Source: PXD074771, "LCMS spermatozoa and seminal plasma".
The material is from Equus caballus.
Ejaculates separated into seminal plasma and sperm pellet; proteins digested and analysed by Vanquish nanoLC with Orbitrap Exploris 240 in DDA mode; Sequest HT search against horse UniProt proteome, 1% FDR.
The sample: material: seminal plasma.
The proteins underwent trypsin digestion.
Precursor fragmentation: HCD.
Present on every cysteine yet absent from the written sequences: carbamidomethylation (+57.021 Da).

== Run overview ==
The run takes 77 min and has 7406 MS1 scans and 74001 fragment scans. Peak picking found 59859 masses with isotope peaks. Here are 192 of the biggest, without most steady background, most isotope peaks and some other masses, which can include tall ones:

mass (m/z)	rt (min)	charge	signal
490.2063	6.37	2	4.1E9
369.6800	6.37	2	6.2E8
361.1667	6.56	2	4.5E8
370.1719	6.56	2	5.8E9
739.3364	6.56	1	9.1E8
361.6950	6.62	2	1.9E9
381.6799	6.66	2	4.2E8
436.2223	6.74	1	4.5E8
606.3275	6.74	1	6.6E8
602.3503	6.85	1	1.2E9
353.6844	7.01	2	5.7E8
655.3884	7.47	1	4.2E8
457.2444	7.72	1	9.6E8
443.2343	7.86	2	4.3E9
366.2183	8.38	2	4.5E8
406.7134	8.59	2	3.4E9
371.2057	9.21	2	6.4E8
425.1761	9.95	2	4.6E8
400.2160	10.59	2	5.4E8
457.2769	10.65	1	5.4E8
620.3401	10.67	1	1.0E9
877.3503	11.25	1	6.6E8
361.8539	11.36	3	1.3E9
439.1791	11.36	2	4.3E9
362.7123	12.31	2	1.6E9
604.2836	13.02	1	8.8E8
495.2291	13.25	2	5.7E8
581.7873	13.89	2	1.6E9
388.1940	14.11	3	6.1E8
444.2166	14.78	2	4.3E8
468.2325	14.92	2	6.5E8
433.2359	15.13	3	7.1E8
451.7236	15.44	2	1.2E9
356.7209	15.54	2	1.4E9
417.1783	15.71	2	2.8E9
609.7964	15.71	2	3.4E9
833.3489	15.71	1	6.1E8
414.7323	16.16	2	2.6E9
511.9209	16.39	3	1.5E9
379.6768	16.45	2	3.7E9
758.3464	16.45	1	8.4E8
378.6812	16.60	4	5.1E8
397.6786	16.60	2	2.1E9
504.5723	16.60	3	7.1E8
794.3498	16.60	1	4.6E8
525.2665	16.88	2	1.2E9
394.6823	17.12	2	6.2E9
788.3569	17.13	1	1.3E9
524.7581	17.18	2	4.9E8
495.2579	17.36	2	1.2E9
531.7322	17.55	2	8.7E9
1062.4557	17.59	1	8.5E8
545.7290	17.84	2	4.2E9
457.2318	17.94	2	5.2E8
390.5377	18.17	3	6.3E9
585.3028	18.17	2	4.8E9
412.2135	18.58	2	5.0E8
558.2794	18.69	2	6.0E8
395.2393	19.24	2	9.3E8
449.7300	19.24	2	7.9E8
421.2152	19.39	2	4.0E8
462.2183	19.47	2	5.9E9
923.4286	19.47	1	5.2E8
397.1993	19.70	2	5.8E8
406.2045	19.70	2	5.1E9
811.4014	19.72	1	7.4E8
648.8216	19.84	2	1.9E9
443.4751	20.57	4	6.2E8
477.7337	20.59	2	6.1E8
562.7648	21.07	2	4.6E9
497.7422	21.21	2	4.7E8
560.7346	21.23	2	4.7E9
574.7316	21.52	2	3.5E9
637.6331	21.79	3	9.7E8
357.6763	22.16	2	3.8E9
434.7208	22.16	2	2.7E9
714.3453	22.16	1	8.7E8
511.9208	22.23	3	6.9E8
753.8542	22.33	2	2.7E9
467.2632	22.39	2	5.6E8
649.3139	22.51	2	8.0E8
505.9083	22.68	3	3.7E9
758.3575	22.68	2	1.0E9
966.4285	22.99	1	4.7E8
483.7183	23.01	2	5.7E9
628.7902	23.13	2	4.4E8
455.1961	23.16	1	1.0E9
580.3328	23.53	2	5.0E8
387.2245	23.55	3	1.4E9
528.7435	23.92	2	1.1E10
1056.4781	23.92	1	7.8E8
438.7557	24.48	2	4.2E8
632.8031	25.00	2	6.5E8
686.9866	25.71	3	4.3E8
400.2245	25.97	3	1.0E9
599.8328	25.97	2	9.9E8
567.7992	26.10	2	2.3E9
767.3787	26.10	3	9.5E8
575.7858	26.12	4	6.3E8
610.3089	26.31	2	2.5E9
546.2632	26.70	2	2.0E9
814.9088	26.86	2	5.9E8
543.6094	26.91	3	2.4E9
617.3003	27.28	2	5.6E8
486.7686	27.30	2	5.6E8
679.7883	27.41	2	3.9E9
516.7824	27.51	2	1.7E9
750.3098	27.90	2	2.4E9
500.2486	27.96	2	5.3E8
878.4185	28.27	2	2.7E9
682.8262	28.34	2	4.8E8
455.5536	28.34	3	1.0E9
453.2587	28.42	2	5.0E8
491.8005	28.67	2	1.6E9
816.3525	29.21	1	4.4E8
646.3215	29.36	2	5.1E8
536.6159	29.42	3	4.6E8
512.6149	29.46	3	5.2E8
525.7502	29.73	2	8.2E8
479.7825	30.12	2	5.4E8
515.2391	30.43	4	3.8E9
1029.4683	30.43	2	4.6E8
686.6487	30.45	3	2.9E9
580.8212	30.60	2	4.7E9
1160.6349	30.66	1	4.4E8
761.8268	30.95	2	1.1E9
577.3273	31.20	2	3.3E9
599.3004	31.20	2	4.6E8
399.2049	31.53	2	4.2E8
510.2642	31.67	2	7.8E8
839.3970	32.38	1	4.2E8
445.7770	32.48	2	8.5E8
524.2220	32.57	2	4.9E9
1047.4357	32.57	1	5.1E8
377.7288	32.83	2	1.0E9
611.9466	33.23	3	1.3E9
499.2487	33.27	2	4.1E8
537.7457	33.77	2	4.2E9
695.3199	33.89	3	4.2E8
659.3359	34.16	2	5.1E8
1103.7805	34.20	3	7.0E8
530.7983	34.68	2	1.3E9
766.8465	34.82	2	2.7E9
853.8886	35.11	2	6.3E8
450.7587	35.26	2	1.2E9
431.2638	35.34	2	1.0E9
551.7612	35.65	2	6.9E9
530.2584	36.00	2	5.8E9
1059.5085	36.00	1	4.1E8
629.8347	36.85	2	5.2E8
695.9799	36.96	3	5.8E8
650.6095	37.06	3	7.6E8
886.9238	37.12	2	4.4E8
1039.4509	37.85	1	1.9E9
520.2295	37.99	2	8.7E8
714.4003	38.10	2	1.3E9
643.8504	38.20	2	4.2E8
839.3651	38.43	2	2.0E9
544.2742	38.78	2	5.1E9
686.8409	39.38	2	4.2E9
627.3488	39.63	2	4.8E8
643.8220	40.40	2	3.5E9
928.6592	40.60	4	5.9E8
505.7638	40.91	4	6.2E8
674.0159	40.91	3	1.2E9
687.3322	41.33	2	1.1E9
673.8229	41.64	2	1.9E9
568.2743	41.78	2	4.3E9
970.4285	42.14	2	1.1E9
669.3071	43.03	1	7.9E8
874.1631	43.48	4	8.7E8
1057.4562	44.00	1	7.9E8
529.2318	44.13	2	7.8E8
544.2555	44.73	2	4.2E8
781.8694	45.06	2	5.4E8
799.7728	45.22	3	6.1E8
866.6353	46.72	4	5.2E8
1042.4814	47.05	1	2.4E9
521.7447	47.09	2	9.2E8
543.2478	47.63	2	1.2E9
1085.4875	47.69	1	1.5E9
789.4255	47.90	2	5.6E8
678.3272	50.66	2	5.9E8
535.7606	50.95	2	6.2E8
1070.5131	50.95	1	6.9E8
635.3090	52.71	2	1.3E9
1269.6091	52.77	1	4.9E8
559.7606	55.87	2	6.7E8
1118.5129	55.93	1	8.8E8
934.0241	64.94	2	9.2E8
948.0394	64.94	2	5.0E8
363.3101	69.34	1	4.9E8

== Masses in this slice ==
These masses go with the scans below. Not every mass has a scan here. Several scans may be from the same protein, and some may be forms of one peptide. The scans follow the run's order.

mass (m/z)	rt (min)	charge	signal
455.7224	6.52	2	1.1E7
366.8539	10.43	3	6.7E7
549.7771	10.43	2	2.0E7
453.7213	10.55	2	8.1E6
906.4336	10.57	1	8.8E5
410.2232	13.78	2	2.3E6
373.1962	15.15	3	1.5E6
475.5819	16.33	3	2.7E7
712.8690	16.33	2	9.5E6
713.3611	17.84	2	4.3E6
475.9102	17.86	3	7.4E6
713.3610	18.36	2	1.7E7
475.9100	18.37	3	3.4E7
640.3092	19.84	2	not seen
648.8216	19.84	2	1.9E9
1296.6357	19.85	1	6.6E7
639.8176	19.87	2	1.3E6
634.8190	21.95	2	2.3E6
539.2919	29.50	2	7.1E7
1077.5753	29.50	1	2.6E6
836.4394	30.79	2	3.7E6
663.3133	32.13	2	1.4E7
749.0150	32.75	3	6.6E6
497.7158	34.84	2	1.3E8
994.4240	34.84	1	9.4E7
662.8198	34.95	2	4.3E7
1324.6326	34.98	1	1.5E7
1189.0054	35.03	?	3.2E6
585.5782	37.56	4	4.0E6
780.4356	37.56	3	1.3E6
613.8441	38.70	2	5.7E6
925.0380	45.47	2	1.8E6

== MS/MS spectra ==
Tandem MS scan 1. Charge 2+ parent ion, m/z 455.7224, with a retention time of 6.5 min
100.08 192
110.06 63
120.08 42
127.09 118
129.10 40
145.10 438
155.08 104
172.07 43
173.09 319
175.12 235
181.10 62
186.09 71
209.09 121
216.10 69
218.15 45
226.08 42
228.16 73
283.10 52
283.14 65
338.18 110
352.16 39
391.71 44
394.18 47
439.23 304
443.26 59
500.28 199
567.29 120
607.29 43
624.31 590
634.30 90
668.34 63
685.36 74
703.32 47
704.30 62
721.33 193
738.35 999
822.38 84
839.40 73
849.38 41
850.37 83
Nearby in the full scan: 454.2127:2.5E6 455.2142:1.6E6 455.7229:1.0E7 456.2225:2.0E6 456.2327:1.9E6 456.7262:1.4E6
Sequence: ATNGQTYR [0.99]
Protein: Kazal-like domain-containing protein (LOC102149479, A0A9L0S0X5)
Fragment matches:
100.08 192 unknown
110.06 63 unknown
120.08 42 unknown
127.09 118 unknown
129.10 40 unknown
145.10 438 a2
155.08 104 b2-H2O
172.07 43 internal NG
173.09 319 b2
175.12 235 y1
181.10 62 unknown
186.09 71 internal GQ
209.09 121 unknown
216.10 69 internal TN
218.15 45 unknown
226.08 42 unknown
228.16 73 unknown
283.10 52 unknown
283.14 65 unknown
338.18 110 y2
352.16 39 unknown
391.71 44 unknown
394.18 47 unknown
439.23 304 y3
443.26 59 unknown
500.28 199 unknown
567.29 120 y4
607.29 43 y5-NH3
624.31 590 y5
634.30 90 unknown
668.34 63 unknown
685.36 74 unknown
703.32 47 unknown
704.30 62 unknown
721.33 193 y6-NH3
738.35 999 y6
822.38 84 y7-NH3
839.40 73 y7
849.38 41 unknown
850.37 83 unknown

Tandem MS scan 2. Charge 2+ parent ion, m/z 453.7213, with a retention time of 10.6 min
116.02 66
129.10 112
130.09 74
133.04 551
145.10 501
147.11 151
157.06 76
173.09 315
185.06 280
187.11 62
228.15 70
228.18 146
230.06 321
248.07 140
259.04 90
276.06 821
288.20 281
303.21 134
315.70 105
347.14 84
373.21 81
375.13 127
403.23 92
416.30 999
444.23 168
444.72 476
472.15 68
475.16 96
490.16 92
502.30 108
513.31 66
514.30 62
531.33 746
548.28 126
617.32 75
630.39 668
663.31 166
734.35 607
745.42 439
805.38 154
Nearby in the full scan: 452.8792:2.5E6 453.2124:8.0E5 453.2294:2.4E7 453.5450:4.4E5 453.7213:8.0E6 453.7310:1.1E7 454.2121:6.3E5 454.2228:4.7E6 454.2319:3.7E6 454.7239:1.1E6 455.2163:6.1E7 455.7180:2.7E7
Sequence: TAADCGAIK [0.99]
Protein: Prosaposin (PSAP, F6YQM5)
Fragment matches:
116.02 66 unknown
129.10 112 y1-H2O
130.09 74 y1-NH3
133.04 551 imm(C(cam))
145.10 501 a2
147.11 151 y1
157.06 76 unknown
173.09 315 b2
185.06 280 unknown
187.11 62 unknown
228.15 70 unknown
228.18 146 unknown
230.06 321 unknown
248.07 140 unknown
259.04 90 unknown
276.06 821 unknown
288.20 281 unknown
303.21 134 unknown
315.70 105 unknown
347.14 84 unknown
373.21 81 unknown
375.13 127 unknown
403.23 92 unknown
416.30 999 unknown
444.23 168 unknown
444.72 476 precursor-H2O++
472.15 68 unknown
475.16 96 unknown
490.16 92 unknown
502.30 108 unknown
513.31 66 unknown
514.30 62 unknown
531.33 746 unknown
548.28 126 y5
617.32 75 unknown
630.39 668 unknown
663.31 166 y6
734.35 607 y7
745.42 439 unknown
805.38 154 y8
Another precursor seems to contribute: CDVDIRK [z=2] - b2 276.06, y2 303.21, b3 375.13, y3 416.30, b4 490.16, y4 531.33, y5 630.39, y6 745.42

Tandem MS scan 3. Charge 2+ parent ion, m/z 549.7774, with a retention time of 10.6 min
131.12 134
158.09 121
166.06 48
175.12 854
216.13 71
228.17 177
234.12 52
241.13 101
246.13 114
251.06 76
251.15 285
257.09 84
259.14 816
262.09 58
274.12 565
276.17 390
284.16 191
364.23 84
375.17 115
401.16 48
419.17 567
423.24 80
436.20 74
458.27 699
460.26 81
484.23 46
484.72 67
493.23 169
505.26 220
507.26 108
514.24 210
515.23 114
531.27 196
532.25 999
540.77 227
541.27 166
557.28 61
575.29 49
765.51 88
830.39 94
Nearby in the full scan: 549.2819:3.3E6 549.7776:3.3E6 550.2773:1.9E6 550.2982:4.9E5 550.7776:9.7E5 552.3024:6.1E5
Sequence: LHLCN(+0.98)RER [0.95]
Protein: Kazal-like domain-containing protein (LOC102149479, A0A9L0S0X5)
Fragment matches:
131.12 134 unknown
158.09 121 y1-NH3
166.06 48 unknown
175.12 854 y1
216.13 71 unknown
228.17 177 unknown
234.12 52 unknown
241.13 101 unknown
246.13 114 unknown
251.06 76 unknown
251.15 285 b2
257.09 84 unknown
259.14 816 unknown
262.09 58 unknown
274.12 565 unknown
276.17 390 unknown
284.16 191 unknown
364.23 84 b3
375.17 115 unknown
401.16 48 unknown
419.17 567 unknown
423.24 80 unknown
436.20 74 unknown
458.27 699 unknown
460.26 81 y3
484.23 46 y7-H2O++
484.72 67 y7-NH3++
493.23 169 y7++
505.26 220 unknown
507.26 108 unknown
514.24 210 unknown
515.23 114 unknown
531.27 196 unknown
532.25 999 unknown
540.77 227 precursor-H2O++
541.27 166 precursor-NH3++
557.28 61 y4-H2O
575.29 49 y4
765.51 88 unknown
830.39 94 y6-H2O

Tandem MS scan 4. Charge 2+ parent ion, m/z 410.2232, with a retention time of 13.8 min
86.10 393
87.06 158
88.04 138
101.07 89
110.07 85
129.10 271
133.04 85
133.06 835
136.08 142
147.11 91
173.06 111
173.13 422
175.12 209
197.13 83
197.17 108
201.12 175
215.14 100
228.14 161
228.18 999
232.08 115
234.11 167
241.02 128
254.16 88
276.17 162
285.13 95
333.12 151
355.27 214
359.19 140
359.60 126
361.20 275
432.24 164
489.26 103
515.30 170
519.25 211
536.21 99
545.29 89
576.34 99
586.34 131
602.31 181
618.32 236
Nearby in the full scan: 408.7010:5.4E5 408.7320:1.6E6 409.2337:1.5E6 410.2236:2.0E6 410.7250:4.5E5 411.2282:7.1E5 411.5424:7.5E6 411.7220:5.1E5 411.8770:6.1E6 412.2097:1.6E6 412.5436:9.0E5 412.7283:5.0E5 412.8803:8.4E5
Sequence: KLICATN [0.90]
Protein: Kazal-like domain-containing protein (LOC102149479, A0A9L0S0X5)
Fragment matches:
86.10 393 imm(L/I)
87.06 158 imm(N)
88.04 138 unknown
101.07 89 unknown
110.07 85 unknown
129.10 271 unknown
133.04 85 imm(C(cam))
133.06 835 y1
136.08 142 unknown
147.11 91 unknown
173.06 111 unknown
173.13 422 unknown
175.12 209 unknown
197.13 83 unknown
197.17 108 unknown
201.12 175 unknown
215.14 100 unknown
228.14 161 unknown
228.18 999 unknown
232.08 115 unknown
234.11 167 y2
241.02 128 unknown
254.16 88 unknown
276.17 162 unknown
285.13 95 unknown
333.12 151 internal CAT
355.27 214 b3
359.19 140 unknown
359.60 126 unknown
361.20 275 unknown
432.24 164 unknown
489.26 103 unknown
515.30 170 b4
519.25 211 unknown
536.21 99 unknown
545.29 89 unknown
576.34 99 unknown
586.34 131 b5
602.31 181 unknown
618.32 236 unknown

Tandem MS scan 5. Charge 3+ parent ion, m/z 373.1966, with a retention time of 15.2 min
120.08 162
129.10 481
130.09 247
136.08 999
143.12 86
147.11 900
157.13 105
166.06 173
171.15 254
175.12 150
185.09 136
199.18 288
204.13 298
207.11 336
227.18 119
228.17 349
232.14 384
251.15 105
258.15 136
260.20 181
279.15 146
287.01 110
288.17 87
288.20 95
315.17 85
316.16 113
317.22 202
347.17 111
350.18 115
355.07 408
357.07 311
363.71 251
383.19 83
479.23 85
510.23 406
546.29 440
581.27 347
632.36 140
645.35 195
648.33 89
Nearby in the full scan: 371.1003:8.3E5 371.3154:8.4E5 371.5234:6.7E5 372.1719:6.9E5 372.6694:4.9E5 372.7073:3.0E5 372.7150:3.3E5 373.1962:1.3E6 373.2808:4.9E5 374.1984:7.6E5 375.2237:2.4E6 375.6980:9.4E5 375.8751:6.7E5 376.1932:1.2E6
Sequence: (+27.99)-HLAELNHQK [0.85]; alternatively anything else [0.15]
Protein: Prosaposin (PSAP, F6YQM5)
Fragment matches:
120.08 162 unknown
129.10 481 y1-H2O
130.09 247 y1-NH3
136.08 999 unknown
143.12 86 unknown
147.11 900 y1
157.13 105 unknown
166.06 173 b1
171.15 254 unknown
175.12 150 unknown
185.09 136 unknown
199.18 288 unknown
204.13 298 unknown
207.11 336 unknown
227.18 119 unknown
228.17 349 unknown
232.14 384 unknown
251.15 105 a2
258.15 136 y2-NH3
260.20 181 unknown
279.15 146 b2
287.01 110 unknown
288.17 87 unknown
288.20 95 unknown
315.17 85 unknown
316.16 113 unknown
317.22 202 unknown
347.17 111 unknown
350.18 115 b3
355.07 408 unknown
357.07 311 unknown
363.71 251 unknown
383.19 83 unknown
479.23 85 b4
510.23 406 unknown
546.29 440 unknown
581.27 347 unknown
632.36 140 unknown
645.35 195 unknown
648.33 89 unknown

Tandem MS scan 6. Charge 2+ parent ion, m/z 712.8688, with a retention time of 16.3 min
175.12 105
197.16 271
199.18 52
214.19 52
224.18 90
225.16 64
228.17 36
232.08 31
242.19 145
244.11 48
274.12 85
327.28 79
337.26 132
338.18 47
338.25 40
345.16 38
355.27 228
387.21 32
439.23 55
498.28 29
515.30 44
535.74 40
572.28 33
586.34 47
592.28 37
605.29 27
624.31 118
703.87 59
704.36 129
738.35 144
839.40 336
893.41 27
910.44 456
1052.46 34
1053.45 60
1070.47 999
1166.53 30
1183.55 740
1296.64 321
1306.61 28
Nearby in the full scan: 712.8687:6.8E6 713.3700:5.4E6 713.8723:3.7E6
Against scan 1, this peptide measures about 514.29 Da heavier. Shared peaks include scan 1's y1, y2, y3, y5, y6 and y7.
Sequence: KLICATNGQTYR [0.99]
Protein: Kazal-like domain-containing protein (LOC102149479, A0A9L0S0X5)
Fragment matches:
175.12 105 y1
197.16 271 unknown
199.18 52 unknown
214.19 52 a2
224.18 90 b2-H2O
225.16 64 b2-NH3
228.17 36 unknown
232.08 31 internal CA
242.19 145 b2
244.11 48 unknown
274.12 85 internal IC
327.28 79 a3
337.26 132 b3-H2O
338.18 47 y2
338.25 40 unknown
345.16 38 internal ICA
355.27 228 b3
387.21 32 internal LIC
439.23 55 y3
498.28 29 b4-NH3
515.30 44 b4
535.74 40 y9++
572.28 33 unknown
586.34 47 b5
592.28 37 y10++
605.29 27 unknown
624.31 118 y5
703.87 59 precursor-H2O++
704.36 129 precursor-NH3++
738.35 144 y6
839.40 336 y7
893.41 27 y8-NH3
910.44 456 y8
1052.46 34 y9-H2O
1053.45 60 y9-NH3
1070.47 999 y9
1166.53 30 y10-NH3
1183.55 740 y10
1296.64 321 y11
1306.61 28 unknown

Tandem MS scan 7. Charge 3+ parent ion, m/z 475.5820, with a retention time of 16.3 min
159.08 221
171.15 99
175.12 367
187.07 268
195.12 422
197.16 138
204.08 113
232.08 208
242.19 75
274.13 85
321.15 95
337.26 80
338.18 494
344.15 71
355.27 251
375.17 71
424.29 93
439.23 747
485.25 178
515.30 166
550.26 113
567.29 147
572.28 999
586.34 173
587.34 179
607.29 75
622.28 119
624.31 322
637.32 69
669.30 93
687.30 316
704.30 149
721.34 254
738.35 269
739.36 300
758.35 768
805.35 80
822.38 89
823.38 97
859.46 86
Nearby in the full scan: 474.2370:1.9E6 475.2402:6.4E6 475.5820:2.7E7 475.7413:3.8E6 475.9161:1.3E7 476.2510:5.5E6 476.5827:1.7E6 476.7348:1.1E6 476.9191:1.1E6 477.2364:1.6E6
Same neutral mass as scan 6, at another charge and at about the same time. The peaks in common include that scan's b3, b4, b5, y1, y2, y3, y5 and y6.
Sequence: KLICATNGQTYR [0.99]
Protein: Kazal-like domain-containing protein (LOC102149479, A0A9L0S0X5)
Fragment matches:
159.08 221 unknown
171.15 99 unknown
175.12 367 y1
187.07 268 unknown
195.12 422 unknown
197.16 138 unknown
204.08 113 internal CA-CO
232.08 208 internal CA
242.19 75 b2
274.13 85 unknown
321.15 95 y2-NH3
337.26 80 b3-H2O
338.18 494 y2
344.15 71 unknown
355.27 251 b3
375.17 71 unknown
424.29 93 unknown
439.23 747 y3
485.25 178 unknown
515.30 166 b4
550.26 113 y4-NH3
567.29 147 y4
572.28 999 unknown
586.34 173 b5
587.34 179 unknown
607.29 75 y5-NH3
622.28 119 unknown
624.31 322 y5
637.32 69 unknown
669.30 93 unknown
687.30 316 unknown
704.30 149 unknown
721.34 254 unknown
738.35 269 y6
739.36 300 unknown
758.35 768 unknown
805.35 80 unknown
822.38 89 y7-NH3
823.38 97 unknown
859.46 86 unknown

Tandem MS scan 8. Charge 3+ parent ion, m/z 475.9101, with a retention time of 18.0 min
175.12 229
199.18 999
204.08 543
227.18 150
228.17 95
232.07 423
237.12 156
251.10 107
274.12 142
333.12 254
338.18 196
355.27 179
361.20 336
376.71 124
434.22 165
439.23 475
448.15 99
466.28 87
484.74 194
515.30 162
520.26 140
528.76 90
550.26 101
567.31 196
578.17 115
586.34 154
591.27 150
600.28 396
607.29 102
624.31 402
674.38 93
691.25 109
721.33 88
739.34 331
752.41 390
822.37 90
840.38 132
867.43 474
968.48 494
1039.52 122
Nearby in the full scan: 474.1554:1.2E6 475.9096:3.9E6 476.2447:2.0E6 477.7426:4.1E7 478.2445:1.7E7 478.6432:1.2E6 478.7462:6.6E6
Relative to scan 7, this peptide measures about 0.98 Da heavier. Recurring here: scan 7's b3, b4, b5, y1, y2, y3 and y5. Shifted by that mass: that scan's y6 to 739.34.
Sequence: KLICATN(+0.98)GQTYR [0.99]
Protein: Kazal-like domain-containing protein (LOC102149479, A0A9L0S0X5)
Fragment matches:
175.12 229 y1
199.18 999 unknown
204.08 543 unknown
227.18 150 unknown
228.17 95 unknown
232.07 423 unknown
237.12 156 unknown
251.10 107 unknown
274.12 142 unknown
333.12 254 internal CAT
338.18 196 y2
355.27 179 b3
361.20 336 unknown
376.71 124 unknown
434.22 165 unknown
439.23 475 y3
448.15 99 internal CATN(+0.98)
466.28 87 unknown
484.74 194 unknown
515.30 162 b4
520.26 140 unknown
528.76 90 unknown
550.26 101 y4-NH3
567.31 196 unknown
578.17 115 unknown
586.34 154 b5
591.27 150 unknown
600.28 396 unknown
607.29 102 y5-NH3
624.31 402 y5
674.38 93 unknown
691.25 109 unknown
721.33 88 y6-H2O
739.34 331 y6
752.41 390 unknown
822.37 90 y7-H2O
840.38 132 y7
867.43 474 unknown
968.48 494 unknown
1039.52 122 unknown

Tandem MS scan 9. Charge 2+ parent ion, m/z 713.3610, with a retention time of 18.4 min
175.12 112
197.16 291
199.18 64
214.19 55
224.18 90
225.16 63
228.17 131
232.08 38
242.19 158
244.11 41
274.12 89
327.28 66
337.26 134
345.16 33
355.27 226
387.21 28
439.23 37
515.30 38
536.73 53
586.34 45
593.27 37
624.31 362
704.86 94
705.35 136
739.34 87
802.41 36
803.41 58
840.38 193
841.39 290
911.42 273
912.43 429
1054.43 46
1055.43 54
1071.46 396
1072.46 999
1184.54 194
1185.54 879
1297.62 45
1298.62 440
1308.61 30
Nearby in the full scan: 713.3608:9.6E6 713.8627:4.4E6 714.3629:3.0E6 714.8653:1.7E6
The same neutral mass as scan 8, in a different charge state and at about the same time. Shared peaks include that scan's b3, b4, b5, y1, y3, y5, y6 and y7.
Sequence: KLICATN(+0.98)GQTYR [0.99]
Protein: Kazal-like domain-containing protein (LOC102149479, A0A9L0S0X5)
Fragment matches:
175.12 112 y1
197.16 291 unknown
199.18 64 unknown
214.19 55 a2
224.18 90 b2-H2O
225.16 63 b2-NH3
228.17 131 unknown
232.08 38 internal CA
242.19 158 b2
244.11 41 unknown
274.12 89 internal IC
327.28 66 a3
337.26 134 b3-H2O
345.16 33 internal ICA
355.27 226 b3
387.21 28 internal LIC
439.23 37 y3
515.30 38 b4
536.73 53 unknown
586.34 45 b5
593.27 37 unknown
624.31 362 y5
704.86 94 unknown
705.35 136 unknown
739.34 87 y6
802.41 36 b7
803.41 58 unknown
840.38 193 y7
841.39 290 unknown
911.42 273 y8
912.43 429 unknown
1054.43 46 y9-NH3
1055.43 54 y9-NH3 13C
1071.46 396 y9
1072.46 999 unknown
1184.54 194 y10
1185.54 879 unknown
1297.62 45 y11
1298.62 440 unknown
1308.61 30 unknown

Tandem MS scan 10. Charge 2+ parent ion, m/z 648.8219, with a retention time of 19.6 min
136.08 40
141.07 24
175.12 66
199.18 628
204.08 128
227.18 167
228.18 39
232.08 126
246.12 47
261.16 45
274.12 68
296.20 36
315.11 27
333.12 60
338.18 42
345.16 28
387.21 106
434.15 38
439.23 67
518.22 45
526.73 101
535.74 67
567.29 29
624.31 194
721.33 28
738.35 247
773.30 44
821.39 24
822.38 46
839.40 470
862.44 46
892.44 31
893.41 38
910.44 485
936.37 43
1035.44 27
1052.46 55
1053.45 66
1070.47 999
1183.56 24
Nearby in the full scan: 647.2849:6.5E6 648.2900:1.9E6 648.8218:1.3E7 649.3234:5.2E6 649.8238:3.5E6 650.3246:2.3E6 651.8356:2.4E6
Compared with scan 6, the neutral mass is about 128.09 Da lighter. The peaks in common include scan 6's y3, y5, y6, y7, y8, y9, y9++ and y10. Moved by the same mass: that scan's b3 to 227.18 (b2 here), b4 to 387.21 (b3 here).
Sequence: LICATNGQTYR [0.99]
Protein: Kazal-like domain-containing protein (LOC102149479, A0A9L0S0X5)
Fragment matches:
136.08 40 imm(Y)
141.07 24 unknown
175.12 66 y1
199.18 628 a2
204.08 128 internal CA-CO
227.18 167 b2
228.18 39 b2 13C
232.08 126 internal CA
246.12 47 unknown
261.16 45 unknown
274.12 68 internal IC
296.20 36 unknown
315.11 27 internal CAT-H2O
333.12 60 internal CAT
338.18 42 y2
345.16 28 internal ICA
387.21 106 b3
434.15 38 unknown
439.23 67 y3
518.22 45 unknown
526.73 101 y9-H2O++
535.74 67 y9++
567.29 29 y4
624.31 194 y5
721.33 28 y6-NH3
738.35 247 y6
773.30 44 unknown
821.39 24 y7-H2O
822.38 46 y7-NH3
839.40 470 y7
862.44 46 unknown
892.44 31 y8-H2O
893.41 38 y8-NH3
910.44 485 y8
936.37 43 unknown
1035.44 27 unknown
1052.46 55 y9-H2O
1053.45 66 y9-NH3
1070.47 999 y9
1183.56 24 y10

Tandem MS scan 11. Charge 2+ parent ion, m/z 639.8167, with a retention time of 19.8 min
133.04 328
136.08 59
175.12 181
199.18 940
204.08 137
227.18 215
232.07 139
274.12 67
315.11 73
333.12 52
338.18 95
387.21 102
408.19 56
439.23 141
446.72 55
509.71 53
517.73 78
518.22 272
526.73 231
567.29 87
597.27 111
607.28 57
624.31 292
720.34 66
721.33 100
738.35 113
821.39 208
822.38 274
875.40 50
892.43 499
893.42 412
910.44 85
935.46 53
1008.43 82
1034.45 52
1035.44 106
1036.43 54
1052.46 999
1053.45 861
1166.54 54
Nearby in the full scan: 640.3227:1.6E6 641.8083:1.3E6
Against scan 10, this peptide measures about 18.01 Da lighter. Shared peaks include scan 10's b2, b3, y1, y2, y3, y4, y5 and y6. Shifted by that mass, divided by the ion's charge: scan 10's y7 to 821.39, y8 to 892.43, y9 to 1052.46, y9++ to 526.73.
Sequence: LICAT(-18.01)NGQTYR [0.90]
Protein: Kazal-like domain-containing protein (LOC102149479, A0A9L0S0X5)
Fragment matches:
133.04 328 imm(C(cam))
136.08 59 imm(Y)
175.12 181 y1
199.18 940 a2
204.08 137 internal CA-CO
227.18 215 b2
232.07 139 internal CA
274.12 67 internal IC
315.11 73 internal CAT(-18.01)
333.12 52 unknown
338.18 95 y2
387.21 102 b3
408.19 56 unknown
439.23 141 y3
446.72 55 y8++
509.71 53 unknown
517.73 78 y9-H2O++
518.22 272 y9-NH3++
526.73 231 y9++
567.29 87 y4
597.27 111 unknown
607.28 57 y5-NH3
624.31 292 y5
720.34 66 y6-H2O
721.33 100 y6-NH3
738.35 113 y6
821.39 208 y7
822.38 274 unknown
875.40 50 y8-NH3
892.43 499 y8
893.42 412 unknown
910.44 85 unknown
935.46 53 unknown
1008.43 82 unknown
1034.45 52 y9-H2O
1035.44 106 unknown
1036.43 54 unknown
1052.46 999 y9
1053.45 861 unknown
1166.54 54 unknown

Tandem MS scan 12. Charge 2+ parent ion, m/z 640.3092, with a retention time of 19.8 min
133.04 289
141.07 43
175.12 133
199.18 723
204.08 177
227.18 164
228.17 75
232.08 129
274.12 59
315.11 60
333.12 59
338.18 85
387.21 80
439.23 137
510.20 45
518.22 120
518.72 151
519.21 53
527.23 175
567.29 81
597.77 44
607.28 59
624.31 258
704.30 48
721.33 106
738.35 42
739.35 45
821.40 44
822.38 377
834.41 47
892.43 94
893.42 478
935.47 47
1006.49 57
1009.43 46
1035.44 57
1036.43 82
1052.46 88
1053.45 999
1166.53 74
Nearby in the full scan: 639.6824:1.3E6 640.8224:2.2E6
Relative to scan 10, the neutral mass is about 17.03 Da lighter. Shared peaks include that scan's b2, b3, y1, y2, y3, y4 and y5. Moved by the same mass, divided by the ion's charge: scan 10's y6 to 721.33, y7 to 822.38, y8 to 893.42, y9 to 1053.45, y9++ to 527.23.
Sequence: LICATN(-17.03)GQTYR [0.75]; alternatively anything else [0.25]
Protein: Kazal-like domain-containing protein (LOC102149479, A0A9L0S0X5), if the peptide is right
Fragment matches:
133.04 289 imm(C(cam))
141.07 43 unknown
175.12 133 y1
199.18 723 a2
204.08 177 internal CA-CO
227.18 164 b2
228.17 75 unknown
232.08 129 internal CA
274.12 59 internal IC
315.11 60 internal CAT-H2O
333.12 59 internal CAT
338.18 85 y2
387.21 80 b3
439.23 137 y3
510.20 45 unknown
518.22 120 y9-H2O++
518.72 151 y9-NH3++
519.21 53 unknown
527.23 175 y9++
567.29 81 y4
597.77 44 unknown
607.28 59 y5-NH3
624.31 258 y5
704.30 48 y6-NH3
721.33 106 y6
738.35 42 unknown
739.35 45 unknown
821.40 44 unknown
822.38 377 y7
834.41 47 unknown
892.43 94 unknown
893.42 478 y8
935.47 47 unknown
1006.49 57 unknown
1009.43 46 unknown
1035.44 57 y9-H2O
1036.43 82 y9-NH3
1052.46 88 unknown
1053.45 999 y9
1166.53 74 y10

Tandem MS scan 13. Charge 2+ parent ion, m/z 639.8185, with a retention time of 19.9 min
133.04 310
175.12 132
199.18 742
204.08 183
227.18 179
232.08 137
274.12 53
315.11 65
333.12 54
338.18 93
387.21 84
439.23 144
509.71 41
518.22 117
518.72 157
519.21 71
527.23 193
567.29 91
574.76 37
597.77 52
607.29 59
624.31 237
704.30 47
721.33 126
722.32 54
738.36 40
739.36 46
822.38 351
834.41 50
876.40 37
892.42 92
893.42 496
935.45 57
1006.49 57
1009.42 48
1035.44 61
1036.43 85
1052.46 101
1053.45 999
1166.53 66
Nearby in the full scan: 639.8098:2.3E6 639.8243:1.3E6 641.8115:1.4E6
Same precursor as scan 11 and at about the same time. The peaks in common include scan 11's y1, y2, y3, y4, y5, y6, y8 and y9.
Sequence: LICAT(-18.01)NGQTYR [0.90]
Protein: Kazal-like domain-containing protein (LOC102149479, A0A9L0S0X5)
Fragment matches:
133.04 310 imm(C(cam))
175.12 132 y1
199.18 742 a2
204.08 183 internal CA-CO
227.18 179 b2
232.08 137 internal CA
274.12 53 internal IC
315.11 65 internal CAT(-18.01)
333.12 54 unknown
338.18 93 y2
387.21 84 b3
439.23 144 y3
509.71 41 unknown
518.22 117 y9-NH3++
518.72 157 unknown
519.21 71 unknown
527.23 193 unknown
567.29 91 y4
574.76 37 y10-NH3++
597.77 52 unknown
607.29 59 y5-NH3
624.31 237 y5
704.30 47 unknown
721.33 126 y6-NH3
722.32 54 unknown
738.36 40 y6
739.36 46 unknown
822.38 351 unknown
834.41 50 unknown
876.40 37 unknown
892.42 92 y8
893.42 496 unknown
935.45 57 unknown
1006.49 57 unknown
1009.42 48 unknown
1035.44 61 y9-NH3
1036.43 85 unknown
1052.46 101 y9
1053.45 999 unknown
1166.53 66 unknown

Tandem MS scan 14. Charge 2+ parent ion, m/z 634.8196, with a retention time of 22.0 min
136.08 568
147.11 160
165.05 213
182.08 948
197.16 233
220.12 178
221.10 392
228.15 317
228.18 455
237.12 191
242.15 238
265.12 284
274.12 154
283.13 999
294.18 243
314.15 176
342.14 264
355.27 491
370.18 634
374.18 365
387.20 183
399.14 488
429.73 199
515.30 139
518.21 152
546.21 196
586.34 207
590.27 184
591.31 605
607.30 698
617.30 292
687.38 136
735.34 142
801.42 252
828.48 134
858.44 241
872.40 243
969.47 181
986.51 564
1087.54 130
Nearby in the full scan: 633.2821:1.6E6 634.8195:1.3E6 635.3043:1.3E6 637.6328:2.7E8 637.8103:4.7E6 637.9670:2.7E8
Relative to scan 6, this peptide measures about 156.10 Da lighter. Recurring here: that scan's b3, b4 and b5. Shifted by that mass: scan 6's y2 to 182.08 (y1 here), y3 to 283.13 (y2 here).
Sequence: KLICATNGQTY [0.99]
Protein: Kazal-like domain-containing protein (LOC102149479, A0A9L0S0X5)
Fragment matches:
136.08 568 imm(Y)
147.11 160 unknown
165.05 213 unknown
182.08 948 y1
197.16 233 unknown
220.12 178 unknown
221.10 392 unknown
228.15 317 unknown
228.18 455 unknown
237.12 191 unknown
242.15 238 unknown
265.12 284 y2-H2O
274.12 154 internal IC
283.13 999 y2
294.18 243 unknown
314.15 176 unknown
342.14 264 unknown
355.27 491 b3
370.18 634 unknown
374.18 365 unknown
387.20 183 internal LIC
399.14 488 unknown
429.73 199 b8++
515.30 139 b4
518.21 152 unknown
546.21 196 unknown
586.34 207 b5
590.27 184 unknown
591.31 605 unknown
607.30 698 unknown
617.30 292 unknown
687.38 136 b6
735.34 142 unknown
801.42 252 b7
828.48 134 unknown
858.44 241 b8
872.40 243 unknown
969.47 181 b9-NH3
986.51 564 b9
1087.54 130 b10

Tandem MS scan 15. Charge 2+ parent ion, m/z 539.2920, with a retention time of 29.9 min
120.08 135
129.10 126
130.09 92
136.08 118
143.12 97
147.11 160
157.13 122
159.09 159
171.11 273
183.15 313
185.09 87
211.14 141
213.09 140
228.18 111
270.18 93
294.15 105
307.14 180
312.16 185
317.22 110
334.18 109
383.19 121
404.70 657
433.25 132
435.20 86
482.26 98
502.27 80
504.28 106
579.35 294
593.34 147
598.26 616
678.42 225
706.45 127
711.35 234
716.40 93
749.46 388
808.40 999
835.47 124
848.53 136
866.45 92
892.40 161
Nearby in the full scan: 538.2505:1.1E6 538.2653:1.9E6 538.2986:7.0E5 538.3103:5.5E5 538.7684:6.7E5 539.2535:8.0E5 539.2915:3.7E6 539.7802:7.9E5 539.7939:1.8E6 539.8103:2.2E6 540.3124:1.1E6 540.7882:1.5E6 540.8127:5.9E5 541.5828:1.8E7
Sequence: LGVPIYQCK [0.99]
Protein: Glycoprotein hormones alpha chain (CGA, P01220)
Fragment matches:
120.08 135 unknown
129.10 126 y1-H2O
130.09 92 y1-NH3
136.08 118 imm(Y)
143.12 97 a2
147.11 160 y1
157.13 122 unknown
159.09 159 unknown
171.11 273 b2
183.15 313 internal PI-CO
185.09 87 unknown
211.14 141 internal PI
213.09 140 unknown
228.18 111 unknown
270.18 93 b3
294.15 105 unknown
307.14 180 y2
312.16 185 unknown
317.22 110 unknown
334.18 109 unknown
383.19 121 unknown
404.70 657 y6++
433.25 132 unknown
435.20 86 y3
482.26 98 unknown
502.27 80 internal PIYQ
504.28 106 unknown
579.35 294 unknown
593.34 147 unknown
598.26 616 y4
678.42 225 unknown
706.45 127 unknown
711.35 234 y5
716.40 93 unknown
749.46 388 unknown
808.40 999 y6
835.47 124 unknown
848.53 136 unknown
866.45 92 unknown
892.40 161 unknown
Another precursor seems to contribute: ETVAVYVAVK [z=2] - y3 317.22, y5 579.35, y6 678.42, y7 749.46, y8 848.53

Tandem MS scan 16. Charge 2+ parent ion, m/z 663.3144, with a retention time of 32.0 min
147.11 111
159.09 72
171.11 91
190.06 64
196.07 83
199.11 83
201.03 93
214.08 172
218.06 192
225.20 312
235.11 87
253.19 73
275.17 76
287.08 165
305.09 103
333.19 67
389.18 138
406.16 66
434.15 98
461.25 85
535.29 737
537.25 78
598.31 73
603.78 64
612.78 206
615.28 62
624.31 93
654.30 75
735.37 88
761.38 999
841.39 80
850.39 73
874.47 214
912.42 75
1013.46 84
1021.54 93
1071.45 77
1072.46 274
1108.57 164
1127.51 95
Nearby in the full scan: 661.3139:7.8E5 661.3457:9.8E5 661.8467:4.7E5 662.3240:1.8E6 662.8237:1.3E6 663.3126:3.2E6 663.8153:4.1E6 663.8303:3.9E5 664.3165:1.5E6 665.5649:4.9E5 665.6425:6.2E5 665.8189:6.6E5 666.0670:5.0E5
Sequence: GCSFLPEPYQK [0.99]
Protein: Prosaposin (PSAP, F6YQM5)
Fragment matches:
147.11 111 y1
159.09 72 unknown
171.11 91 unknown
190.06 64 a2
196.07 83 unknown
199.11 83 unknown
201.03 93 unknown
214.08 172 unknown
218.06 192 b2
225.20 312 unknown
235.11 87 internal SF
253.19 73 unknown
275.17 76 y2
287.08 165 b3-H2O
305.09 103 b3
333.19 67 unknown
389.18 138 internal PYQ
406.16 66 unknown
434.15 98 b4-H2O
461.25 85 unknown
535.29 737 y4
537.25 78 unknown
598.31 73 unknown
603.78 64 unknown
612.78 206 unknown
615.28 62 internal PEPYQ
624.31 93 unknown
654.30 75 unknown
735.37 88 unknown
761.38 999 y6
841.39 80 unknown
850.39 73 unknown
874.47 214 y7
912.42 75 unknown
1013.46 84 unknown
1021.54 93 y8
1071.45 77 unknown
1072.46 274 unknown
1108.57 164 y9
1127.51 95 unknown

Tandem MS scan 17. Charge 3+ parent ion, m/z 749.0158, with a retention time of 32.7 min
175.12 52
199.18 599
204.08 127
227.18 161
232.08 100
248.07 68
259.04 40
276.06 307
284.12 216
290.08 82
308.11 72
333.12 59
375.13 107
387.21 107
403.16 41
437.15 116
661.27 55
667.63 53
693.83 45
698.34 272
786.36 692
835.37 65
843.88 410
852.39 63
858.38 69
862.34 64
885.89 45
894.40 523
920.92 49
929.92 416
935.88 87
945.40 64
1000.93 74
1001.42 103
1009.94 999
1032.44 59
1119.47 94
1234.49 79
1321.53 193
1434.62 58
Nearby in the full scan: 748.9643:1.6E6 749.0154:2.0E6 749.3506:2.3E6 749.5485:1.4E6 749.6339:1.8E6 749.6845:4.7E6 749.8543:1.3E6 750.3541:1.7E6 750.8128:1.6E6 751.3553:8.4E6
Compared with scan 10, this peptide measures about 948.40 Da heavier. The peaks in common include that scan's b2, b3 and y1. Moved by the same mass, divided by the ion's charge: that scan's y9++ to 1009.94 (y16++ here).
Sequence: LICATN(+0.98)GQTYRNPCIFCR [0.90]
Protein: Kazal-like domain-containing protein (LOC102149479, A0A9L0S0X5)
Fragment matches:
175.12 52 y1
199.18 599 a2
204.08 127 internal CA-CO
227.18 161 b2
232.08 100 internal CA
248.07 68 unknown
259.04 40 unknown
276.06 307 unknown
284.12 216 unknown
290.08 82 unknown
308.11 72 internal FC
333.12 59 internal CAT
375.13 107 unknown
387.21 107 b3
403.16 41 unknown
437.15 116 unknown
661.27 55 unknown
667.63 53 unknown
693.83 45 y10++
698.34 272 unknown
786.36 692 y12++
835.37 65 unknown
843.88 410 y13++
852.39 63 y6
858.38 69 unknown
862.34 64 unknown
885.89 45 y14-NH3++
894.40 523 y14++
920.92 49 y15-H2O++
929.92 416 y15++
935.88 87 unknown
945.40 64 unknown
1000.93 74 y16-H2O++
1001.42 103 y16-NH3++
1009.94 999 y16++
1032.44 59 unknown
1119.47 94 unknown
1234.49 79 unknown
1321.53 193 unknown
1434.62 58 unknown

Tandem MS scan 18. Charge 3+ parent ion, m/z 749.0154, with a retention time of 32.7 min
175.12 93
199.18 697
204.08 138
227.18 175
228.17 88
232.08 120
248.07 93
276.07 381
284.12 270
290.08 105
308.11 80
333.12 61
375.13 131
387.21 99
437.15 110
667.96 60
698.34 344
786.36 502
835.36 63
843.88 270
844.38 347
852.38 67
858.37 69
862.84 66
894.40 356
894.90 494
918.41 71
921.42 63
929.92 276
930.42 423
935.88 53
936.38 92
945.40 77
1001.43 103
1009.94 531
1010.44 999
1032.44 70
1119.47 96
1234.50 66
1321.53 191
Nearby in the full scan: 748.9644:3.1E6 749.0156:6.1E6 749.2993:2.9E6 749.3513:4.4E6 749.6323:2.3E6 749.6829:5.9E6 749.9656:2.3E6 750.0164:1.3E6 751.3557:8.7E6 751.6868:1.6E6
The same precursor as scan 17 and at about the same time. Recurring here: scan 17's b3, y1, y6, y12++, y13++, y14++, y15++ and y16++.
Sequence: LICATN(+0.98)GQTYRNPCIFCR [0.90]
Protein: Kazal-like domain-containing protein (LOC102149479, A0A9L0S0X5)
Fragment matches:
175.12 93 y1
199.18 697 a2
204.08 138 unknown
227.18 175 b2
228.17 88 unknown
232.08 120 unknown
248.07 93 unknown
276.07 381 unknown
284.12 270 unknown
290.08 105 unknown
308.11 80 unknown
333.12 61 internal CAT
375.13 131 unknown
387.21 99 b3
437.15 110 unknown
667.96 60 unknown
698.34 344 unknown
786.36 502 y12++
835.36 63 y6-NH3
843.88 270 y13++
844.38 347 y13++ 13C
852.38 67 y6
858.37 69 unknown
862.84 66 unknown
894.40 356 y14++
894.90 494 y14++ 13C
918.41 71 unknown
921.42 63 y15-NH3++
929.92 276 y15++
930.42 423 y15++ 13C
935.88 53 unknown
936.38 92 unknown
945.40 77 unknown
1001.43 103 y16-NH3++
1009.94 531 y16++
1010.44 999 y16++ 13C
1032.44 70 unknown
1119.47 96 unknown
1234.50 66 unknown
1321.53 191 unknown

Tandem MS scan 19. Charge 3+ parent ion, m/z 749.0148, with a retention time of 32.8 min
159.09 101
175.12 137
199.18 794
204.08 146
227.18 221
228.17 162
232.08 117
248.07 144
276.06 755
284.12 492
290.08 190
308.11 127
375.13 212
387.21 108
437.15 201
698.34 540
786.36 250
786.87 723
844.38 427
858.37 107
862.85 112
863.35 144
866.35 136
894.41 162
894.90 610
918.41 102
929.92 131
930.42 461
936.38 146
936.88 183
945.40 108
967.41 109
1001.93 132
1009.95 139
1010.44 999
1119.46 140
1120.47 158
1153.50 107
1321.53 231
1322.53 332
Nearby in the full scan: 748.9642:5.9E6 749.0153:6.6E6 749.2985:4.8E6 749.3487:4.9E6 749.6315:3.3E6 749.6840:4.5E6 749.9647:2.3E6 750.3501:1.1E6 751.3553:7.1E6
Sequence: LICATNGQTYRN(+0.98)PCIFCR [0.45]; alternatively LICATN(+0.98)GQTYRNPCIFCR [0.35]; alternatively anything else [0.20]
Too few site-determining ions to place the modification firmly.
Protein: Kazal-like domain-containing protein (LOC102149479, A0A9L0S0X5)
Fragment matches (first sequence):
159.09 101 unknown
175.12 137 y1
199.18 794 a2
204.08 146 unknown
227.18 221 b2
228.17 162 unknown
232.08 117 unknown
248.07 144 unknown
276.06 755 unknown
284.12 492 unknown
290.08 190 unknown
308.11 127 unknown
375.13 212 unknown
387.21 108 b3
437.15 201 unknown
698.34 540 unknown
786.36 250 unknown
786.87 723 y12++
844.38 427 unknown
858.37 107 unknown
862.85 112 unknown
863.35 144 unknown
866.35 136 unknown
894.41 162 y14++
894.90 610 unknown
918.41 102 unknown
929.92 131 y15++
930.42 461 unknown
936.38 146 unknown
936.88 183 unknown
945.40 108 unknown
967.41 109 y7
1001.93 132 unknown
1009.95 139 y16++
1010.44 999 unknown
1119.46 140 unknown
1120.47 158 unknown
1153.50 107 unknown
1321.53 231 unknown
1322.53 332 unknown

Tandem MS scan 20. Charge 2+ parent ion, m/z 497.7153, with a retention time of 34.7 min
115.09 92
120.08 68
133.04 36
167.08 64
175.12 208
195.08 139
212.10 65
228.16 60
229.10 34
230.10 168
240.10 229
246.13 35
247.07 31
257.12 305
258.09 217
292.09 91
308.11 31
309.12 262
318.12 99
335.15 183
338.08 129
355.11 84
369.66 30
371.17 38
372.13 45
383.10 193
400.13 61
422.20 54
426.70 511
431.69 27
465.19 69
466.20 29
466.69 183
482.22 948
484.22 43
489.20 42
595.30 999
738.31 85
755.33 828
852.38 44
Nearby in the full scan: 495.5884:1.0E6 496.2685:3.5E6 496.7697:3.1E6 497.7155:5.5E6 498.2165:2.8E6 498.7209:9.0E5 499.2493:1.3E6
Sequence: (+27.99)-NPCIFCR [0.85]; alternatively anything else [0.15]
Protein: Kazal-like domain-containing protein (LOC102149479, A0A9L0S0X5)
Fragment matches:
115.09 92 unknown
120.08 68 imm(F)
133.04 36 imm(C(cam))
167.08 64 unknown
175.12 208 y1
195.08 139 unknown
212.10 65 a2
228.16 60 unknown
229.10 34 unknown
230.10 168 internal PC-CO
240.10 229 b2
246.13 35 unknown
247.07 31 unknown
257.12 305 unknown
258.09 217 internal PC
292.09 91 unknown
308.11 31 internal FC
309.12 262 unknown
318.12 99 y2-NH3
335.15 183 y2
338.08 129 unknown
355.11 84 unknown
369.66 30 y5-NH3++
371.17 38 internal PCI
372.13 45 a3
383.10 193 b3-NH3
400.13 61 b3
422.20 54 unknown
426.70 511 y6++
431.69 27 unknown
465.19 69 y3-NH3
466.20 29 unknown
466.69 183 unknown
482.22 948 y3
484.22 43 unknown
489.20 42 precursor-NH3++
595.30 999 y4
738.31 85 y5-NH3
755.33 828 y5
852.38 44 y6

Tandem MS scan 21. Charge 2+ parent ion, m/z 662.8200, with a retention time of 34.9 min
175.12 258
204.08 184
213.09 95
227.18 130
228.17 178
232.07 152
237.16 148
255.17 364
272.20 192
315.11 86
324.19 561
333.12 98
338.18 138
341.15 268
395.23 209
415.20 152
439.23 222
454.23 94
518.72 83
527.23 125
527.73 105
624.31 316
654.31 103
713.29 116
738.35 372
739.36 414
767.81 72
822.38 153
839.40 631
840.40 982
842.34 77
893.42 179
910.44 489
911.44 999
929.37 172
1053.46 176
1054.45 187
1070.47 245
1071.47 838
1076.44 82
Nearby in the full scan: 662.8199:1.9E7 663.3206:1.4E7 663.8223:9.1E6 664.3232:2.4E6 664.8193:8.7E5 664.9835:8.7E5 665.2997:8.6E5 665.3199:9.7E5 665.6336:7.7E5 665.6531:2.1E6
Against scan 10, this peptide measures about 28.00 Da heavier. Shared peaks include scan 10's y1, y2, y3, y5, y6, y7, y8 and y9. Moved by the same mass: that scan's b2 to 255.17, b3 to 415.20.
Sequence: (+27.99)-LICATNGQTYR [0.85]; alternatively anything else [0.15]
Protein: Kazal-like domain-containing protein (LOC102149479, A0A9L0S0X5)
Fragment matches:
175.12 258 y1
204.08 184 internal CA-CO
213.09 95 unknown
227.18 130 a2
228.17 178 unknown
232.07 152 internal CA
237.16 148 b2-H2O
255.17 364 b2
272.20 192 unknown
315.11 86 internal CAT-H2O
324.19 561 unknown
333.12 98 internal CAT
338.18 138 y2
341.15 268 unknown
395.23 209 unknown
415.20 152 b3
439.23 222 y3
454.23 94 unknown
518.72 83 unknown
527.23 125 unknown
527.73 105 unknown
624.31 316 y5
654.31 103 precursor-NH3++
713.29 116 unknown
738.35 372 y6
739.36 414 unknown
767.81 72 unknown
822.38 153 y7-NH3
839.40 631 y7
840.40 982 unknown
842.34 77 unknown
893.42 179 unknown
910.44 489 y8
911.44 999 unknown
929.37 172 unknown
1053.46 176 unknown
1054.45 187 unknown
1070.47 245 y9
1071.47 838 unknown
1076.44 82 unknown

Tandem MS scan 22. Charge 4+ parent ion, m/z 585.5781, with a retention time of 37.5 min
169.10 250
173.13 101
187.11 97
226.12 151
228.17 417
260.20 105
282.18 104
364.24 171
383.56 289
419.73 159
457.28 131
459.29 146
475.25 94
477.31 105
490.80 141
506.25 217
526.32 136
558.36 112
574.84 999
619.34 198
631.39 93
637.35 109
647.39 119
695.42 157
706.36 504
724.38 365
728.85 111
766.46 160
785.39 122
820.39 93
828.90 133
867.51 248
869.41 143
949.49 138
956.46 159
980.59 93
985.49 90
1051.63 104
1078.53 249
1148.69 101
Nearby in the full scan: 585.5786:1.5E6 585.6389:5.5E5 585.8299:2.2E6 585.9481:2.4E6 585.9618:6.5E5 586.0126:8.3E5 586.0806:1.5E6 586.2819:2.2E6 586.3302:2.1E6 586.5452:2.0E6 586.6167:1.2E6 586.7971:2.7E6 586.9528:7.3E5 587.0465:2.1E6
Sequence: LIHLCSPQELPALTAHVAQLK [0.99]
Protein: Prosaposin (PSAP, F6YQM5)
Fragment matches:
169.10 250 internal PA
173.13 101 unknown
187.11 97 unknown
226.12 151 internal PQ
228.17 417 unknown
260.20 105 y2
282.18 104 internal LPA
364.24 171 b3
383.56 289 y11+++
419.73 159 unknown
457.28 131 unknown
459.29 146 y4
475.25 94 b8++
477.31 105 b4
490.80 141 y9++
506.25 217 unknown
526.32 136 y10++
558.36 112 y5
574.84 999 y11++
619.34 198 b5-H2O
631.39 93 y12++
637.35 109 b5
647.39 119 unknown
695.42 157 y6
706.36 504 b6-H2O
724.38 365 b6
728.85 111 unknown
766.46 160 y7
785.39 122 unknown
820.39 93 unknown
828.90 133 unknown
867.51 248 y8
869.41 143 unknown
949.49 138 b8
956.46 159 unknown
980.59 93 y9
985.49 90 unknown
1051.63 104 y10
1078.53 249 b9
1148.69 101 y11

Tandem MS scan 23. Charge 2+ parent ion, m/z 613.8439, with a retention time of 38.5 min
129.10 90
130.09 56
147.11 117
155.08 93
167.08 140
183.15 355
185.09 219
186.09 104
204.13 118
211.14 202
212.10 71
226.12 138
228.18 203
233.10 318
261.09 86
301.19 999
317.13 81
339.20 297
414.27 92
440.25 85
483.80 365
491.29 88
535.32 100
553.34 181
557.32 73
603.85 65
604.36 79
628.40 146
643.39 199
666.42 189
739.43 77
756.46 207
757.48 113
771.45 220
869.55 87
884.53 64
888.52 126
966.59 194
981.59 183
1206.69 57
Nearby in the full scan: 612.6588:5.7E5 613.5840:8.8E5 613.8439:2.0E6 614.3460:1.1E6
Sequence: EMPLQTLIPGK [0.99]
Protein: Prosaposin (PSAP, F6YQM5)
Fragment matches:
129.10 90 y1-H2O
130.09 56 y1-NH3
147.11 117 y1
155.08 93 internal PG
167.08 140 unknown
183.15 355 internal PL-CO
185.09 219 unknown
186.09 104 unknown
204.13 118 y2
211.14 202 internal PL
212.10 71 unknown
226.12 138 unknown
228.18 203 unknown
233.10 318 a2
261.09 86 b2
301.19 999 y3
317.13 81 unknown
339.20 297 internal PLQ
414.27 92 y4
440.25 85 internal PLQT
483.80 365 y9++
491.29 88 unknown
535.32 100 unknown
553.34 181 internal PLQTL
557.32 73 unknown
603.85 65 unknown
604.36 79 unknown
628.40 146 y6
643.39 199 unknown
666.42 189 internal PLQTLI
739.43 77 y7-NH3
756.46 207 y7
757.48 113 unknown
771.45 220 unknown
869.55 87 y8
884.53 64 unknown
888.52 126 unknown
966.59 194 y9
981.59 183 unknown
1206.69 57 unknown

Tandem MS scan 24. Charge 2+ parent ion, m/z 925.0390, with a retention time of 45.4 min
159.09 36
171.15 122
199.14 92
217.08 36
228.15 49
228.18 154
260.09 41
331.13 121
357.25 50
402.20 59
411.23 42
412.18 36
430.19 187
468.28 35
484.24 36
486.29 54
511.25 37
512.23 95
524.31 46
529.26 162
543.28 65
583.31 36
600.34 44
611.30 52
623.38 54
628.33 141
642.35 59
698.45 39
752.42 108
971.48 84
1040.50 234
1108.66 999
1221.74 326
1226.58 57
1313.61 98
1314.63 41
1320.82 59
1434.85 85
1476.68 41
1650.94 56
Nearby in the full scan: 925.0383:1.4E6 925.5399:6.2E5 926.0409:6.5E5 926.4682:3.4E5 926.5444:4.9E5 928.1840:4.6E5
Sequence: VVSENVIPALELVEPIK [0.99]
Protein: Prosaposin (PSAP, F6YQM5)
Fragment matches:
159.09 36 unknown
171.15 122 a2
199.14 92 b2
217.08 36 internal SE
228.15 49 unknown
228.18 154 unknown
260.09 41 unknown
331.13 121 internal SEN
357.25 50 y3
402.20 59 unknown
411.23 42 internal PALE
412.18 36 unknown
430.19 187 internal VSEN
468.28 35 y4-H2O
484.24 36 unknown
486.29 54 y4
511.25 37 b5-H2O
512.23 95 b5-NH3
524.31 46 internal PALEL
529.26 162 b5
543.28 65 unknown
583.31 36 unknown
600.34 44 a6
611.30 52 b6-NH3
623.38 54 unknown
628.33 141 b6
642.35 59 unknown
698.45 39 y6
752.42 108 unknown
971.48 84 unknown
1040.50 234 unknown
1108.66 999 y10
1221.74 326 y11
1226.58 57 unknown
1313.61 98 unknown
1314.63 41 unknown
1320.82 59 y12
1434.85 85 y13
1476.68 41 unknown
1650.94 56 y15

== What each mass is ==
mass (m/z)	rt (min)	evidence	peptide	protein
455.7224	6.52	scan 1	ATNGQTYR	Kazal-like domain-containing protein (A0A9L0S0X5)
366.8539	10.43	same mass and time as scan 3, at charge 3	LHLCN(+0.98)RER	Kazal-like domain-containing protein (A0A9L0S0X5)
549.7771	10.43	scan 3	LHLCN(+0.98)RER	Kazal-like domain-containing protein (A0A9L0S0X5)
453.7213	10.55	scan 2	TAADCGAIK	PSAP
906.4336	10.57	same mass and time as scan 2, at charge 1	TAADCGAIK	PSAP
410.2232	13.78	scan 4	KLICATN	Kazal-like domain-containing protein (A0A9L0S0X5)
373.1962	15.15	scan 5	(+27.99)-HLAELNHQK	PSAP
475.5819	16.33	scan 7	KLICATNGQTYR	Kazal-like domain-containing protein (A0A9L0S0X5)
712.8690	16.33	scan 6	KLICATNGQTYR	Kazal-like domain-containing protein (A0A9L0S0X5)
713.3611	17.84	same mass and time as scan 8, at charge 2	KLICATN(+0.98)GQTYR	Kazal-like domain-containing protein (A0A9L0S0X5)
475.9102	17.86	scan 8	KLICATN(+0.98)GQTYR	Kazal-like domain-containing protein (A0A9L0S0X5)
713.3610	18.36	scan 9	KLICATN(+0.98)GQTYR	Kazal-like domain-containing protein (A0A9L0S0X5)
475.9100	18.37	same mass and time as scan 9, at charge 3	KLICATN(+0.98)GQTYR	Kazal-like domain-containing protein (A0A9L0S0X5)
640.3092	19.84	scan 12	LICATN(-17.03)GQTYR (uncertain)	Kazal-like domain-containing protein (A0A9L0S0X5), if the peptide is right
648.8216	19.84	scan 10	LICATNGQTYR	Kazal-like domain-containing protein (A0A9L0S0X5)
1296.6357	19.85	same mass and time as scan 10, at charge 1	LICATNGQTYR	Kazal-like domain-containing protein (A0A9L0S0X5)
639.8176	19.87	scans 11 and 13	LICAT(-18.01)NGQTYR	Kazal-like domain-containing protein (A0A9L0S0X5)
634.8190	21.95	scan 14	KLICATNGQTY	Kazal-like domain-containing protein (A0A9L0S0X5)
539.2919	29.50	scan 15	LGVPIYQCK	CGA
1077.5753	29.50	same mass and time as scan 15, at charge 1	LGVPIYQCK	CGA
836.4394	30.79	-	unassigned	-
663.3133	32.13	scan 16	GCSFLPEPYQK	PSAP
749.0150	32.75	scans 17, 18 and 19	LICATN(+0.98)GQTYRNPCIFCR	Kazal-like domain-containing protein (A0A9L0S0X5)
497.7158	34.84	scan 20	(+27.99)-NPCIFCR	Kazal-like domain-containing protein (A0A9L0S0X5)
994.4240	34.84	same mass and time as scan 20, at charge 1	(+27.99)-NPCIFCR	Kazal-like domain-containing protein (A0A9L0S0X5)
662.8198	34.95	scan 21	(+27.99)-LICATNGQTYR	Kazal-like domain-containing protein (A0A9L0S0X5)
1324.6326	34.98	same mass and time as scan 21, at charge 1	(+27.99)-LICATNGQTYR	Kazal-like domain-containing protein (A0A9L0S0X5)
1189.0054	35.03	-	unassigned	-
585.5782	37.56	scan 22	LIHLCSPQELPALTAHVAQLK	PSAP
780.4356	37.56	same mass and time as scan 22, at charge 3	LIHLCSPQELPALTAHVAQLK	PSAP
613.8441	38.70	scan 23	EMPLQTLIPGK	PSAP
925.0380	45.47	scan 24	VVSENVIPALELVEPIK	PSAP

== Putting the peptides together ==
- Scans 1, 3, 4, 6, 7, 8, 9, 10, 11, 13, 14, 17, 18, 19, 20 and 21: 8 peptides of Kazal-like domain-containing protein (LOC102149479, A0A9L0S0X5). These scans cover residues 42-68 of its 85 residues. Scan 12 may belong here too.
- Scans 2, 5, 16, 22, 23 and 24: 6 peptides of Prosaposin (PSAP, F6YQM5). These scans cover residues 38-46, 144-152, 276-303, 383-403 and 438-448 of its 551 residues.